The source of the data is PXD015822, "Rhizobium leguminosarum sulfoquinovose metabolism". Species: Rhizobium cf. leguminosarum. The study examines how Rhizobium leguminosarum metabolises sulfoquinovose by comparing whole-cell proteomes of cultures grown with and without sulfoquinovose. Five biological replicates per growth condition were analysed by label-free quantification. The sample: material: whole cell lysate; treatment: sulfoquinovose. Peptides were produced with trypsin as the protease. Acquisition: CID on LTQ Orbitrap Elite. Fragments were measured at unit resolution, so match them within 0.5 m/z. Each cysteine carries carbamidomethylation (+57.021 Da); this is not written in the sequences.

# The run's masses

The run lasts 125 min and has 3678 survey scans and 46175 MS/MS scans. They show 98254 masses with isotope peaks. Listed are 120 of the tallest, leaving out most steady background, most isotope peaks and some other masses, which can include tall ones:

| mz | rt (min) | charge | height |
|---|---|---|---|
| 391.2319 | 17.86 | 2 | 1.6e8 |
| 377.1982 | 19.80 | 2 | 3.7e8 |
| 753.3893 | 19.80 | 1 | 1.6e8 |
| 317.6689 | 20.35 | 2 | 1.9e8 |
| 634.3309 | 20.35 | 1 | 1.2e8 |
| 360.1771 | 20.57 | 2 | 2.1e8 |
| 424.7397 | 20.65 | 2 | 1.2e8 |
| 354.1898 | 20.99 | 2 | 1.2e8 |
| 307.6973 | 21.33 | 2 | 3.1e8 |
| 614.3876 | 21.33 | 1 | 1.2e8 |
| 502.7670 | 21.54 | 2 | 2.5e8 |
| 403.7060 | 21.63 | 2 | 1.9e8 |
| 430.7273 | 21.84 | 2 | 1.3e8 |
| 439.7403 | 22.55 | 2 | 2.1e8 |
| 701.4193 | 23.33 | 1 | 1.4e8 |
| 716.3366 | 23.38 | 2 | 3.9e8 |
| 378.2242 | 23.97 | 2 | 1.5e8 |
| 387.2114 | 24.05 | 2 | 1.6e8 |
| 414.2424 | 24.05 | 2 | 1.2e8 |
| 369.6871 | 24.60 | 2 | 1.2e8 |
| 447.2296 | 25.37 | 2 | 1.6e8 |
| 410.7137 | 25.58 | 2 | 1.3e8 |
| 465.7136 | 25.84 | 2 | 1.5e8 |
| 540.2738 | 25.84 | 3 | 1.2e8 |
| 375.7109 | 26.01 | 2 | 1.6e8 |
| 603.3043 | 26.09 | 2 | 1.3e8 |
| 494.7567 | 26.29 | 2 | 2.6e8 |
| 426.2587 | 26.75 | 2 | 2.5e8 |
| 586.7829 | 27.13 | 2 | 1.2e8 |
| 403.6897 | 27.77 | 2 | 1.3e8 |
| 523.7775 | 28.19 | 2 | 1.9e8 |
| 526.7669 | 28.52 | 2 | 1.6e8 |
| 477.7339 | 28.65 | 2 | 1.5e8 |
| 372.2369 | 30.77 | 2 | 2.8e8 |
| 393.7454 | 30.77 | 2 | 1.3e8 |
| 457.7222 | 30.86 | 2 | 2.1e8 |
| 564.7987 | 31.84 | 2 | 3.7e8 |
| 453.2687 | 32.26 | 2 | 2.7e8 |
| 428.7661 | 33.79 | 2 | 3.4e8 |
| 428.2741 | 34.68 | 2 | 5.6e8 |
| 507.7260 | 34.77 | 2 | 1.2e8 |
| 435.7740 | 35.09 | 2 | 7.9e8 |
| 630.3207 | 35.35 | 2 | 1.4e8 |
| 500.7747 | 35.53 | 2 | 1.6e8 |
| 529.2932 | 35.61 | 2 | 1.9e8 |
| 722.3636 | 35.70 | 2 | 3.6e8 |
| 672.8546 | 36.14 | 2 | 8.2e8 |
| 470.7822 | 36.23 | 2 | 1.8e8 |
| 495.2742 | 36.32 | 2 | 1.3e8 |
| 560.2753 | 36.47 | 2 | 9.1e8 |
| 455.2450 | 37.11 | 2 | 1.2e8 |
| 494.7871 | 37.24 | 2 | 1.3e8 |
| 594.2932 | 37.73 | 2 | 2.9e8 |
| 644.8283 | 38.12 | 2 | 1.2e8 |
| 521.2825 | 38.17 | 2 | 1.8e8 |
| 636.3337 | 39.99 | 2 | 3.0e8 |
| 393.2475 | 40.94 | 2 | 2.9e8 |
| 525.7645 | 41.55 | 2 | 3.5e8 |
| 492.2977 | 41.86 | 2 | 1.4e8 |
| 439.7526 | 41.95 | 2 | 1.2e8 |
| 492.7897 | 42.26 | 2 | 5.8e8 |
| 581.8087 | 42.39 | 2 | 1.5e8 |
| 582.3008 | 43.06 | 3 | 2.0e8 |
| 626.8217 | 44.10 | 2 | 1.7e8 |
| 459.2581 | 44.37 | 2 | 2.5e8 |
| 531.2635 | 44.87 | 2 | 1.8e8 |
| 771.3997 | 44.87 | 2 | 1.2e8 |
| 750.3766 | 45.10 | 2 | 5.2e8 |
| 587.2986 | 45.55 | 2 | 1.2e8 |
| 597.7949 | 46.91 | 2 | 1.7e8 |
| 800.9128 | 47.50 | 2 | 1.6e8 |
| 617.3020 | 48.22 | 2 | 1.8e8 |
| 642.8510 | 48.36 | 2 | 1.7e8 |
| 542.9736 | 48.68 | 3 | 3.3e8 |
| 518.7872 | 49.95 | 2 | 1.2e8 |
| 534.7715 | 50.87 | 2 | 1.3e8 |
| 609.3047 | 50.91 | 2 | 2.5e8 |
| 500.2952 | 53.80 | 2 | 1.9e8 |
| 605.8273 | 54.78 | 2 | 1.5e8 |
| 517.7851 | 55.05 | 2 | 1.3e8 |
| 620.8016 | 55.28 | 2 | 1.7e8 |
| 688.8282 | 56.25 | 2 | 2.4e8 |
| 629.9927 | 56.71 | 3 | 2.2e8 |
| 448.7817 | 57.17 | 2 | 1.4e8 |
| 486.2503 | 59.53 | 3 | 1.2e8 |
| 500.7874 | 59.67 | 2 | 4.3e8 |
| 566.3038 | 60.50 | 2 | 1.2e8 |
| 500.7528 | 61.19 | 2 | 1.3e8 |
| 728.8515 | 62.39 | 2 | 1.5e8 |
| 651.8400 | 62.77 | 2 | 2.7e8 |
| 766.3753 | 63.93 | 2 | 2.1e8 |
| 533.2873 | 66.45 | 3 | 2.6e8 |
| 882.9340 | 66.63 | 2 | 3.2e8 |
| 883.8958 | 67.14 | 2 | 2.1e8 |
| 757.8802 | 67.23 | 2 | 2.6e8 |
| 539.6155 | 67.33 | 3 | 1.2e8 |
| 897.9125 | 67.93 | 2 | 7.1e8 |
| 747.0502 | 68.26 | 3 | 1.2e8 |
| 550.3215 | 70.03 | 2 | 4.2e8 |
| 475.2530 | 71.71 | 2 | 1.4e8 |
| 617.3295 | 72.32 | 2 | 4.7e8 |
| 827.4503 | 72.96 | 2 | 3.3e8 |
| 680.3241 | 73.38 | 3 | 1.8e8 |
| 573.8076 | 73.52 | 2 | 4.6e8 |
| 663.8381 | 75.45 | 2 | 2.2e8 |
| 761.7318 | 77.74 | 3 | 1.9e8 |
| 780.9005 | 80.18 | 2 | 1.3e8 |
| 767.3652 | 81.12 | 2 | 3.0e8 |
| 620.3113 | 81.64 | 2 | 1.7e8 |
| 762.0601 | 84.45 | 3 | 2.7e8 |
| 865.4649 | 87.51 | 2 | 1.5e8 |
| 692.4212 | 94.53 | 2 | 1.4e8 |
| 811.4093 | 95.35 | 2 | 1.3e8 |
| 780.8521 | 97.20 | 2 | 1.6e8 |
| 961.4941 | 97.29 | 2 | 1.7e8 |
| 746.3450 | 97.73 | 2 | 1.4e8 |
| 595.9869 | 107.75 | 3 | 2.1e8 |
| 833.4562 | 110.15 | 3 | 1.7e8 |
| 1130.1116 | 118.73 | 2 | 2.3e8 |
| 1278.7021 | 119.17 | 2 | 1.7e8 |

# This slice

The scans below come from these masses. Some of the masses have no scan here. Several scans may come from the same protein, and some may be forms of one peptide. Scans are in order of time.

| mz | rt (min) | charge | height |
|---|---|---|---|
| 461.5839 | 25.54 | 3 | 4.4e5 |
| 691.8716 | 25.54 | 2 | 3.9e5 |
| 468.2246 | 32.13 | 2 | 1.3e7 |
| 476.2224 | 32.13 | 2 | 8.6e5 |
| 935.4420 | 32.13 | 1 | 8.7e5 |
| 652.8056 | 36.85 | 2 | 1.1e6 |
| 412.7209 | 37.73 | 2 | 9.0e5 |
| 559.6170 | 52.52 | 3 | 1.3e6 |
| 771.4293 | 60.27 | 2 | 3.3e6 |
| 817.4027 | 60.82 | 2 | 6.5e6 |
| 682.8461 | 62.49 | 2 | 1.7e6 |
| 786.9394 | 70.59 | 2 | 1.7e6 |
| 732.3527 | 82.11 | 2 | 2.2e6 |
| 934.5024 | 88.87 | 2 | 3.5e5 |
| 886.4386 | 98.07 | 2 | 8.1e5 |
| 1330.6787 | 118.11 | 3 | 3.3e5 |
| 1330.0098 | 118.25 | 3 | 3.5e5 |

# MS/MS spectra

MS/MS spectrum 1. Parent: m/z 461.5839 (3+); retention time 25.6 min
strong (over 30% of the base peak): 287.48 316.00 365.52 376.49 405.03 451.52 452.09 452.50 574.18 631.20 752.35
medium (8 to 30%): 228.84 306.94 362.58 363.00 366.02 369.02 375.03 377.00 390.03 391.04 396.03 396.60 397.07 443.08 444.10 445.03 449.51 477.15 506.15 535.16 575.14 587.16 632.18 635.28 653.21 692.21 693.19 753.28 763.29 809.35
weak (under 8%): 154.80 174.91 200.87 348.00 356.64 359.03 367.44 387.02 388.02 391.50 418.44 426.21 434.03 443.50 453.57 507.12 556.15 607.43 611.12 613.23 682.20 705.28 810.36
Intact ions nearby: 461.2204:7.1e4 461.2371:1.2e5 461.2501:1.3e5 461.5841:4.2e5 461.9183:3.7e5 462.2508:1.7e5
Candidates, best first:
1. SLHTTIVGPSSQR	confident
Marked peaks: 316.00 y6^2+; 287.48 y5^2+; 574.18 y5; 365.52 y7^2+; 631.20 y6; 405.03 b8^2+; 376.49 b7^2+; 752.35 b7; 809.35 b8; 653.21 b6; 477.15 y4; 753.28 b7 iso1; 390.03 y3; 635.28 b6-H2O; 632.18 y6 iso1; 575.14 y5 iso1; 556.15 y5-H2O; 174.91 y1; 613.23 y6-H2O; 356.64 y7-H2O^2+; 810.36 b8 iso1

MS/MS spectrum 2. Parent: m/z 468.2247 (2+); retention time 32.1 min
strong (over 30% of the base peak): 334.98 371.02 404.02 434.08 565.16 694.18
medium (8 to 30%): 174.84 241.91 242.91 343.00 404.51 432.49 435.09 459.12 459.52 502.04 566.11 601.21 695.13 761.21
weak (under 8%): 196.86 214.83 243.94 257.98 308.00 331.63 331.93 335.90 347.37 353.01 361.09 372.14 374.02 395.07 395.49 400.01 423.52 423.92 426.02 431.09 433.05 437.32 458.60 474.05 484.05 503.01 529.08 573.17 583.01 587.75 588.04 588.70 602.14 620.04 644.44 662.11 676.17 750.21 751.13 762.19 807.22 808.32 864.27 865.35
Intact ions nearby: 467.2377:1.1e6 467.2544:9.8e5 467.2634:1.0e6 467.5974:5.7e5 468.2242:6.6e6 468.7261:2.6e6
Candidates, best first:
1. AGLEMVCR	confident
Marked peaks: 565.16 y4; 694.18 y5; 434.08 y3; 404.02 y6^2+; 334.98 y2; 371.02 b4; 695.13 y5 iso1; 502.04 b5; 241.91 b3; 601.21 b6; 566.11 y4 iso1; 459.12 precursor-H2O^2+; 432.49 y7^2+; 435.09 y3 iso1; 174.84 y1; 761.21 b7; 353.01 b4-H2O; 372.14 b4 iso1; 484.05 b5-H2O; 573.17 a6; 602.14 b6 iso1; 503.01 b5 iso1; 762.19 b7 iso1; 807.22 y6; 864.27 y7; 474.05 a5; 676.17 y5-H2O; 808.32 y6 iso1; 865.35 y7 iso1

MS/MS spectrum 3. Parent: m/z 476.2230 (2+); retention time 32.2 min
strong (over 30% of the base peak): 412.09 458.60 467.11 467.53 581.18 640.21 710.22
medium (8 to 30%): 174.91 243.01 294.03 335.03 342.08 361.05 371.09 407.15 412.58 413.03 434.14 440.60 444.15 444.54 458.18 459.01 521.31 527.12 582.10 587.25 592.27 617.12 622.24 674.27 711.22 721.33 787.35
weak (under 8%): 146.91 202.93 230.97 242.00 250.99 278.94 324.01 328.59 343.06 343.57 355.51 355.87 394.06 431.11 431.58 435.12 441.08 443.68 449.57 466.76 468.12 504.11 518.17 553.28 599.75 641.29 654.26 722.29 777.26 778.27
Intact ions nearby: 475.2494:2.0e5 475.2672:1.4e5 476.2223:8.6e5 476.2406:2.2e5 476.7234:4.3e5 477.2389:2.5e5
Against scan 2, the neutral mass is about 16.00 Da heavier. Shared peaks include scan 2's b3, b4, y1, y2 and y3. Moved by the same mass: that scan's b5 to 518.17, b6 to 617.12, b7 to 777.26, y4 to 581.18, y5 to 710.22.
Candidates, best first:
1. AGLEM[+15.9949]VCR	confident
Marked peaks: 467.11 precursor-H2O^2+; 710.22 y5; 581.18 y4; 412.09 y6^2+; 335.03 y2; 434.14 y3; 174.91 y1; 371.09 b4; 440.60 y7^2+; 617.12 b6; 582.10 y4 iso1; 711.22 y5 iso1; 242.00 b3; 777.26 b7; 518.17 b5; 435.12 y3 iso1

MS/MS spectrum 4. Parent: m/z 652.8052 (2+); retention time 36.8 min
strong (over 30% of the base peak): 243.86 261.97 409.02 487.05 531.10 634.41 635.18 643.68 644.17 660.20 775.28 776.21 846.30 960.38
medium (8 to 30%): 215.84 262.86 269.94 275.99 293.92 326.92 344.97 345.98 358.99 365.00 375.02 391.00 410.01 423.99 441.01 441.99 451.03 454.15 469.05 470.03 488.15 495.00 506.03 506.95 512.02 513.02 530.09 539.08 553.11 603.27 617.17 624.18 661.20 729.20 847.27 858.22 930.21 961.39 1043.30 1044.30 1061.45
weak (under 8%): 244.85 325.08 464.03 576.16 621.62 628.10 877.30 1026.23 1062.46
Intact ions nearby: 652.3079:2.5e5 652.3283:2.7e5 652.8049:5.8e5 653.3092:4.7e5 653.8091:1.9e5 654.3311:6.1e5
Candidates, best first:
1. DGATNADGDILSR	confident
Marked peaks: 775.28 y7; 643.68 precursor-H2O^2+; 243.86 b3; 960.38 y9; 846.30 y8; 261.97 y2; 660.20 y6; 531.10 y10^2+; 776.21 y7 iso1; 488.15 y4; 375.02 y3; 513.02 b6-NH3; 530.09 b6; 1061.45 y10; 847.27 y8 iso1; 961.39 y9 iso1; 930.21 b10; 1043.30 b11; 441.99 b5-NH3; 344.97 b4; 512.02 b6-H2O; 603.27 y5; 441.01 b5-H2O; 326.92 b4-H2O; 661.20 y6 iso1; 1026.23 b11-NH3; 1062.46 y10 iso1; 628.10 b7-NH3

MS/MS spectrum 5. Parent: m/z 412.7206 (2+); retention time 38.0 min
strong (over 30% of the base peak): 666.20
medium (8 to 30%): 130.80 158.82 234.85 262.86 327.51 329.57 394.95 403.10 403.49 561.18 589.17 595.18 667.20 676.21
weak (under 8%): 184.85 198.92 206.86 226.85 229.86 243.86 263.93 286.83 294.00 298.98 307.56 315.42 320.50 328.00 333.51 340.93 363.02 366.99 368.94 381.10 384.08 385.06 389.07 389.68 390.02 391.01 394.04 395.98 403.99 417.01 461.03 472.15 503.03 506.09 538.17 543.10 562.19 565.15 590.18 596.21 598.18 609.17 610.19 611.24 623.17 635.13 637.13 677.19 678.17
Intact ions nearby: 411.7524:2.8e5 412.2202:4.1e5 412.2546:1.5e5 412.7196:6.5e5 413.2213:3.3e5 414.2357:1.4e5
Candidates, best first:
1. SAAGMIFK	confident
Marked peaks: 666.20 y6; 158.82 b2; 403.49 precursor-H2O^2+; 667.20 y6 iso1; 595.18 y5; 130.80 a2; 229.86 b3; 596.21 y5 iso1; 294.00 y2; 538.17 y4; 286.83 b4

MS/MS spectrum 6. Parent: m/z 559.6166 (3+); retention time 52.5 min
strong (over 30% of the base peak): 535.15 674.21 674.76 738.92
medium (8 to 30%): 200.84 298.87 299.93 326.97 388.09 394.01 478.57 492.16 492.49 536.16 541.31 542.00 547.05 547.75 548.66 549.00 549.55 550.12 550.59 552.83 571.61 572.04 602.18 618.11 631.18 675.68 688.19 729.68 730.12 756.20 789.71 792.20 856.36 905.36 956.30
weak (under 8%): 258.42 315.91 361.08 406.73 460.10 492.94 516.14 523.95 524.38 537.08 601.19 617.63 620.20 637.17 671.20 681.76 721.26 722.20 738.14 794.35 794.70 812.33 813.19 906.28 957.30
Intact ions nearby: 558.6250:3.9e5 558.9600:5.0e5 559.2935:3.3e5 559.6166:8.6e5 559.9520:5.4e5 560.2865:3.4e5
Candidates, best first:
1. VTVKPSGDDGWFNVR	probable
Marked peaks: 535.15 y4; 738.92 y13^2+; 536.16 y4 iso1; 388.09 y3; 572.04 b11^2+; 956.30 b10; 789.71 y14^2+; 957.30 b10 iso1; 721.26 y5

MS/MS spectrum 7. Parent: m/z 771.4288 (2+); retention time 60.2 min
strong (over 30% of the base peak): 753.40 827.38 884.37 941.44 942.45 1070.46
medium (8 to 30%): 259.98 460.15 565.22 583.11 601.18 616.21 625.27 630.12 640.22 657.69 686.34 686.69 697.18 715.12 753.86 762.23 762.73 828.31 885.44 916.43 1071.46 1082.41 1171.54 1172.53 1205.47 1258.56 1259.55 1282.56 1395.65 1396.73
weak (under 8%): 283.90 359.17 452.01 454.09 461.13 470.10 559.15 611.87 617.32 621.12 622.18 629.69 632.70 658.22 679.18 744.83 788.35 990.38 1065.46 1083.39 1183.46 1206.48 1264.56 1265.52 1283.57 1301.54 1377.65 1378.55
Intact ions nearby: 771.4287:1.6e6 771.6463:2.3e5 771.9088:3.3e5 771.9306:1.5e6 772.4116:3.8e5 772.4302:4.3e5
Candidates, best first:
1. LGLSTEGGPNGVTVLK	confident
Marked peaks: 941.44 y10; 884.37 y9; 1070.46 y11; 827.38 y8; 942.45 y10 iso1; 460.15 y4; 1171.54 y12; 1071.46 y11 iso1; 1258.56 y13; 1172.53 y12 iso1; 885.44 y9 iso1; 601.18 b6; 1395.65 b15; 583.11 b6-H2O; 828.31 y8 iso1; 1082.41 b12; 616.21 y6; 697.18 b8-H2O; 1282.56 b14; 686.34 y14^2+; 640.22 b7-H2O; 1396.73 b15 iso1; 715.12 b8 or y15^2+; 259.98 y2; 762.23 precursor-H2O^2+; 1259.55 y13 iso1; 1065.46 b12-NH3; 1183.46 b13; 1264.56 b14-H2O; 1283.57 b14 iso1; 1377.65 b15-H2O; 559.15 y5; 1083.39 b12 iso1; 629.69 y13^2+; 359.17 y3; 461.13 y4 iso1; 454.09 b5-H2O; 617.32 y6 iso1; 658.22 b7

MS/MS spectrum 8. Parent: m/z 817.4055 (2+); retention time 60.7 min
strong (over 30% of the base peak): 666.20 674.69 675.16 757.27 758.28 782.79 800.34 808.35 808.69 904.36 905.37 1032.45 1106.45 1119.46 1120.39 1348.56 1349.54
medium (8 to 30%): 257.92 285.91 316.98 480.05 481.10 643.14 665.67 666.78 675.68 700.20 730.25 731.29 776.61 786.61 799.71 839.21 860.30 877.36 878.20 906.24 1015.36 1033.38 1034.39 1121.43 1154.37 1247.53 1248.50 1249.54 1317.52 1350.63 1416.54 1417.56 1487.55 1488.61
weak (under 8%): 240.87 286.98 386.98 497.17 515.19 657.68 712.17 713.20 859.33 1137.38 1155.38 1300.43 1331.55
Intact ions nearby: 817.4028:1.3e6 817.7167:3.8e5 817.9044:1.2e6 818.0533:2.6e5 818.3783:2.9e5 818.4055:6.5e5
Candidates, best first:
1. WVTQSQFGGYYVAK	confident
Marked peaks: 1348.56 y12; 1119.46 y10; 757.27 y7; 904.36 y8; 1349.54 y12 iso1; 675.16 y12^2+; 808.35 precursor-H2O^2+; 758.28 y7 iso1; 1032.45 y9; 1247.53 y11; 1033.38 y9 iso1; 480.05 y4; 730.25 b6; 1248.50 y11 iso1; 700.20 y6; 1417.56 b12 iso1; 1416.54 b12; 1015.36 y9-NH3; 1487.55 b13; 877.36 b7; 860.30 b7-NH3; 1317.52 b11; 643.14 y5; 1154.37 b10; 1488.61 b13 iso1; 481.10 y4 iso1; 1155.38 b10 iso1; 859.33 b7-H2O; 1137.38 b10-NH3; 386.98 b3; 712.17 b6-H2O; 515.19 b4; 1300.43 b11-NH3; 497.17 b4-H2O; 1331.55 y12-NH3

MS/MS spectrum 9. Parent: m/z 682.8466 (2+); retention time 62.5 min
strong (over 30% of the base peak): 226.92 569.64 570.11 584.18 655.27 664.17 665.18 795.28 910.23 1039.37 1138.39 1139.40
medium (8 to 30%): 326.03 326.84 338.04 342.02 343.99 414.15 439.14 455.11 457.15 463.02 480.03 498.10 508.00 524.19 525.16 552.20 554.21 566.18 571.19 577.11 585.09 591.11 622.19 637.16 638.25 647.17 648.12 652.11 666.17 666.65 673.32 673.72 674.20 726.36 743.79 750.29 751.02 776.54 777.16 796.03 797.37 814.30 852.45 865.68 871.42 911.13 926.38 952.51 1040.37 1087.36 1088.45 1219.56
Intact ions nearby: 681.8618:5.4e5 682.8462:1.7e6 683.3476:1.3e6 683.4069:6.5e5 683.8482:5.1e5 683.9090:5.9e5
Candidates, best first:
1. LIVEDIPSCYR	confident
Marked peaks: 665.18 b6-H2O or y5-NH3; 570.11 b5; 1138.39 y9; 910.23 y7; 1039.37 y8; 569.64 y9^2+; 1139.40 y9 iso1; 795.28 y6; 226.92 b2; 1040.37 y8 iso1; 552.20 b5-H2O; 455.11 b4; 585.09 y4; 911.13 y7 iso1; 673.72 precursor-H2O^2+; 571.19 b5 iso1; 326.03 b3; 498.10 y3; 480.03 y3-H2O; 338.04 y2

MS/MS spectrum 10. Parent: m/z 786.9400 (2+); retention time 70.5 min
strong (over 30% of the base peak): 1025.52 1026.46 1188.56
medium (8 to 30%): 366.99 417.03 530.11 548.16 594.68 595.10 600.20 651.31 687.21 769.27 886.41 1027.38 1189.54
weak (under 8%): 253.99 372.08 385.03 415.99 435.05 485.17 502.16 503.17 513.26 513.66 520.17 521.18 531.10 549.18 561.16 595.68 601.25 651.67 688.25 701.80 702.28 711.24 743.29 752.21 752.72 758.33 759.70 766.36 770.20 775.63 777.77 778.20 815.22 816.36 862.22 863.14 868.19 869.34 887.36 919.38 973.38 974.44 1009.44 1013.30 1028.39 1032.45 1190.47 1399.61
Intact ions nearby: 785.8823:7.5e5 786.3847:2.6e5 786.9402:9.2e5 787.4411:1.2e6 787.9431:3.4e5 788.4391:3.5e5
Candidates, best first:
1. GITIYPIQSPSLQR	confident
Marked peaks: 1025.52 y9; 1026.46 y9 iso1; 1188.56 y10; 1189.54 y10 iso1; 687.21 y6; 530.11 b5-H2O; 594.68 y10^2+; 548.16 b5; 600.20 y5; 366.99 b4-H2O; 886.41 b8; 651.31 y11^2+; 520.17 a5; 385.03 b4; 815.22 y7; 777.77 precursor-H2O^2+; 973.38 b9; 688.25 y6 iso1; 513.26 y9^2+; 485.17 y4-H2O; 758.33 b7; 503.17 y4; 974.44 b9 iso1; 601.25 y5 iso1; 253.99 b3-H2O; 701.80 y12^2+; 415.99 y3

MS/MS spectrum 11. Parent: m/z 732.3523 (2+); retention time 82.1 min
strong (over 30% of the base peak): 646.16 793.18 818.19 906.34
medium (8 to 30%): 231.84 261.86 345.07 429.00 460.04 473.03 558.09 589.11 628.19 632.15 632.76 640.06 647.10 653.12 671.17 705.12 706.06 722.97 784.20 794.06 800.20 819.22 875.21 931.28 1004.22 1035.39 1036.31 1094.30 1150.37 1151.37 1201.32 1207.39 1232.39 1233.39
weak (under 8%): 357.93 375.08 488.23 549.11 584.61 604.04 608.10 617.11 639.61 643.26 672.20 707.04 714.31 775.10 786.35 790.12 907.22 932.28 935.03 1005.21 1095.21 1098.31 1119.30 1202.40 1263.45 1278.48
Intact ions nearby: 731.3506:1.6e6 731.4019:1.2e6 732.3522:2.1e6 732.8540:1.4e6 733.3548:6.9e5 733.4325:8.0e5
Candidates, best first:
1. AEIDELFGEDIGR	confident
Marked peaks: 646.16 y6; 793.18 y7; 818.19 b7; 906.34 y8; 671.17 b6; 1232.39 b11; 647.10 y6 iso1; 632.15 y11^2+; 1150.37 y10; 460.04 y4; 794.06 y7 iso1; 558.09 b5; 1004.22 b9; 1035.39 y9; 628.19 y6-H2O; 589.11 y5; 819.22 b7 iso1; 653.12 b6-H2O; 1233.39 b11 iso1; 875.21 b8; 231.84 y2; 429.00 b4; 345.07 y3; 800.20 b7-H2O; 1151.37 y10 iso1; 643.26 a6; 672.20 b6 iso1; 1263.45 y11; 1005.21 b9 iso1; 907.22 y8 iso1; 1119.30 b10

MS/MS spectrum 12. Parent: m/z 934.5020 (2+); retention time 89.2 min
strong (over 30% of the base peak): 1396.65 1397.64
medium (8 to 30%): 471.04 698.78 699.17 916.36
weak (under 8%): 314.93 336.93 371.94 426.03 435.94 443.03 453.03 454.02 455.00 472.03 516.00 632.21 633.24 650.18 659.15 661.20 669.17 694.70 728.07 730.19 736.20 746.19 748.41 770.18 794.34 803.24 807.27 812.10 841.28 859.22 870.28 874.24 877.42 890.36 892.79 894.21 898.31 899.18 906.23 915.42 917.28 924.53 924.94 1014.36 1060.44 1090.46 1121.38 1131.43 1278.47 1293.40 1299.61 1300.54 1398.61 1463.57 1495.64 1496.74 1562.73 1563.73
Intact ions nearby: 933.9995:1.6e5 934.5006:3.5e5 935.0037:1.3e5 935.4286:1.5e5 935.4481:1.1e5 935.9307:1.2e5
Candidates, best first:
1. SGVQVPPAAWEEIVVTGK selected as M+1	confident
Marked peaks: 1396.65 y13; 1397.64 y13 iso1; 698.78 y13^2+; 471.04 b5; 454.02 b5-NH3; 443.03 a5; 472.03 b5 iso1; 1131.43 y10; 371.94 b4; 1495.64 y14; 1496.74 y14 iso1; 890.36 y17^2+; 1299.61 y12; 736.20 b8; 748.41 y14^2+; 453.03 b5-H2O; 1060.44 y9; 1463.57 b14; 1562.73 b15; 1300.54 y12 iso1; 1563.73 b15 iso1; 807.27 b9; 874.24 y8; 455.00 b5-NH3 iso1

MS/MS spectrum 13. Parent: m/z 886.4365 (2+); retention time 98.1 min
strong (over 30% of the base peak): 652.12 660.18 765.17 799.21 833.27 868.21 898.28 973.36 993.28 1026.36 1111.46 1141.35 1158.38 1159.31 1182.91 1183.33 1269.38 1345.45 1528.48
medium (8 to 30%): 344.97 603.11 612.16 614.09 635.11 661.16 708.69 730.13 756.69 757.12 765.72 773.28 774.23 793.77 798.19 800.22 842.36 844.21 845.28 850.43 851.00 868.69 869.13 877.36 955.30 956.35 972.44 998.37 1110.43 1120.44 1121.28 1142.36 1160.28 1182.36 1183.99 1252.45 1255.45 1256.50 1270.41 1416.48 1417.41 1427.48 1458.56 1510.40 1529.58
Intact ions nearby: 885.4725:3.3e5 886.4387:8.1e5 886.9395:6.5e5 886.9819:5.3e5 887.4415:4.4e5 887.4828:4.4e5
Candidates, best first:
1. LELFQDQVFCFTPK	confident
Marked peaks: 799.21 y6; 1141.35 y9; 1269.38 y10; 765.17 y12^2+; 652.12 y5; 973.36 b8; 1026.36 y8; 898.28 y7; 1528.48 b12; 708.69 y11^2+; 1416.48 y11; 1427.48 b11; 1529.58 y12; 1120.44 b9; 1270.41 y10 iso1; 603.11 a5; 635.11 y5-NH3 or y10^2+; 1142.36 y9 iso1; 877.36 precursor-H2O^2+; 800.22 y6 iso1; 344.97 y3; 956.35 b8-NH3; 1121.28 b9 iso1; 955.30 b8-H2O; 614.09 b5-NH3; 1417.41 y11 iso1; 1252.45 y10-NH3 or a10

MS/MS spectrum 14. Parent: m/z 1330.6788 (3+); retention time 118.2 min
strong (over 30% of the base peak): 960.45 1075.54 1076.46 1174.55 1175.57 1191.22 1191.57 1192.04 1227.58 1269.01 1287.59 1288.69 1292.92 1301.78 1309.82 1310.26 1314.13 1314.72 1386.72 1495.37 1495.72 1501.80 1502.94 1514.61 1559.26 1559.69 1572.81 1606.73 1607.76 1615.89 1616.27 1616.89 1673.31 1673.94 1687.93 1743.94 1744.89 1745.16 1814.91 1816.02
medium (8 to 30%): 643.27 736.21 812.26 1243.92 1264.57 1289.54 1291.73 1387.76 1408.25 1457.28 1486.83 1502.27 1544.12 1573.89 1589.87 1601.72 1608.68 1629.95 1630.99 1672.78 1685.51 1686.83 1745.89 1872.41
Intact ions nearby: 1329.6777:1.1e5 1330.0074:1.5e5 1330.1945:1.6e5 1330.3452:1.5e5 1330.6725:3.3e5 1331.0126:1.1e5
Candidates, best first:
1. EEGLDVDIKPGGPDIAPEQ[+0.9840]VIAGGGADVIVDWMGGALVAR selected as M+2	probable
Marked peaks: 1495.37 y31^2+; 1386.72 y13; 1174.55 y11; 1075.54 y10; 1615.89 y33^2+; 1559.69 y32^2+; 1744.89 y18 iso1; 1191.57 y24^2+; 1743.94 y18; 1607.76 b32^2+; 1287.59 y12; 1606.73 b16; 1814.91 y19; 1076.46 y10 iso1; 1673.31 y34^2+ or b33^2+; 960.45 y9; 1175.57 y11 iso1; 1816.02 y19 iso1; 1572.81 y15; 1501.80 y14; 1227.58 y25^2+; 1514.61 b31^2+; 1301.78 b27^2+; 1573.89 y15 iso1; 1387.76 y13 iso1; 1686.83 y17; 643.27 b6 or y7; 1243.92 b26^2+ or y38^3+; 1457.28 b30^2+; 1872.41 b38^2+; 1629.95 y16; 1630.99 y16 iso1

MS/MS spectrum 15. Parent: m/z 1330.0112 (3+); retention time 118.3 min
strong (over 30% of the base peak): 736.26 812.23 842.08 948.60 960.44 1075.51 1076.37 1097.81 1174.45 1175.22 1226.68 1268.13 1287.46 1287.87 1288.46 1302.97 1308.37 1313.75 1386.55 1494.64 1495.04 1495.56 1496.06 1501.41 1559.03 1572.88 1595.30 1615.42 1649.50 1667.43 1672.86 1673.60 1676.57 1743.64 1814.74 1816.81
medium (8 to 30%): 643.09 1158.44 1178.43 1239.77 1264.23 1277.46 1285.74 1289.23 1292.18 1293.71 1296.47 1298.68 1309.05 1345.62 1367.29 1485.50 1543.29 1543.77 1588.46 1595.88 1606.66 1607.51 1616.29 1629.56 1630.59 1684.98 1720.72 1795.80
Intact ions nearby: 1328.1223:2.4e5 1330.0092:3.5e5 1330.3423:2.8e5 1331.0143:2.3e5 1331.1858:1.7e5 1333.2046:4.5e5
Candidates, best first:
1. EEGLDVDIKPGGPDIAPEQVIAGGGADVIVDWMGGALVAR selected as M+1	probable
Marked peaks: 1743.64 y18; 1174.45 y11; 1386.55 y13; 1287.46 y12; 1814.74 y19; 1494.64 y31^2+; 1075.51 y10; 960.44 y9; 1615.42 y33^2+; 1226.68 y25^2+; 1572.88 y15; 1501.41 y14; 1672.86 y34^2+ or b33^2+; 1559.03 y32^2+; 1629.56 y16; 1720.72 b35-H2O^2+; 1606.66 b16; 1607.51 b16 iso1; 643.09 b6 or y7; 1630.59 y16 iso1; 1292.18 b27-H2O^2+

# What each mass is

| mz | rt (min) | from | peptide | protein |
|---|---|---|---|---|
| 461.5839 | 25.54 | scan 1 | SLHTTIVGPSSQR | GTP pyrophosphokinase rsh (A0A154IK21) |
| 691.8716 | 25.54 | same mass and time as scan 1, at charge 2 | SLHTTIVGPSSQR | GTP pyrophosphokinase rsh (A0A154IK21) |
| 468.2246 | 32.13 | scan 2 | AGLEMVCR | Thiamine pyrimidine synthase (A0A7Y2W807) |
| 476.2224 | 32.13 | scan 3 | AGLEM[+15.9949]VCR | Thiamine pyrimidine synthase (A0A7Y2W807) |
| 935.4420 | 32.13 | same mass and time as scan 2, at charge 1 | AGLEMVCR | Thiamine pyrimidine synthase (A0A7Y2W807) |
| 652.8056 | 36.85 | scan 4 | DGATNADGDILSR | GTP pyrophosphokinase rsh (A0A154IK21) |
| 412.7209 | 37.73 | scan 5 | SAAGMIFK | GTP pyrophosphokinase rsh (A0A154IK21) |
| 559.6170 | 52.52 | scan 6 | VTVKPSGDDGWFNVR | GTP pyrophosphokinase rsh (A0A154IK21) |
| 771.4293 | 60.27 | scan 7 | LGLSTEGGPNGVTVLK | Thiamine pyrimidine synthase (A0A7Y2W807) |
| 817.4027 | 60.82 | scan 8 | WVTQSQFGGYYVAK | Thiamine pyrimidine synthase (A0A7Y2W807) |
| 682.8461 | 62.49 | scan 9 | LIVEDIPSCYR | GTP pyrophosphokinase rsh (A0A154IK21) |
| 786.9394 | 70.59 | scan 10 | GITIYPIQSPSLQR | GTP pyrophosphokinase rsh (A0A154IK21) |
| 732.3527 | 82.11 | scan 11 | AEIDELFGEDIGR | GTP pyrophosphokinase rsh (A0A154IK21) |
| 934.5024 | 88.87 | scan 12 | SGVQVPPAAWEEIVVTGK selected as M+1 | GTP pyrophosphokinase rsh (A0A154IK21) |
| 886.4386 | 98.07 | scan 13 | LELFQDQVFCFTPK | GTP pyrophosphokinase rsh (A0A154IK21) |
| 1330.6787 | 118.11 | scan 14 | EEGLDVDIKPGGPDIAPEQ[+0.9840]VIAGGGADVIVDWMGGALVAR selected as M+2 | Thiamine pyrimidine synthase (A0A7Y2W807) |
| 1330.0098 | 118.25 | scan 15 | EEGLDVDIKPGGPDIAPEQVIAGGGADVIVDWMGGALVAR selected as M+1 | Thiamine pyrimidine synthase (A0A7Y2W807) |

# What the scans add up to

- Scans 1, 4, 5, 6, 9, 10, 11, 12 and 13: 9 peptides of GTP pyrophosphokinase rsh (A4A59_17585, A0A154IK21, Rhizobium leguminosarum). These scans cover residues 83-95, 266-276, 306-318, 344-356, 386-399, 453-470, 553-575 and 631-644 of its 744 residues.
- Scans 2, 3, 7, 8, 14 and 15: 4 peptides of Thiamine pyrimidine synthase (HLI17_26190, A0A7Y2W807, Rhizobium laguerreae). These scans cover residues 32-45, 52-91, 107-114 and 148-163 of its 323 residues.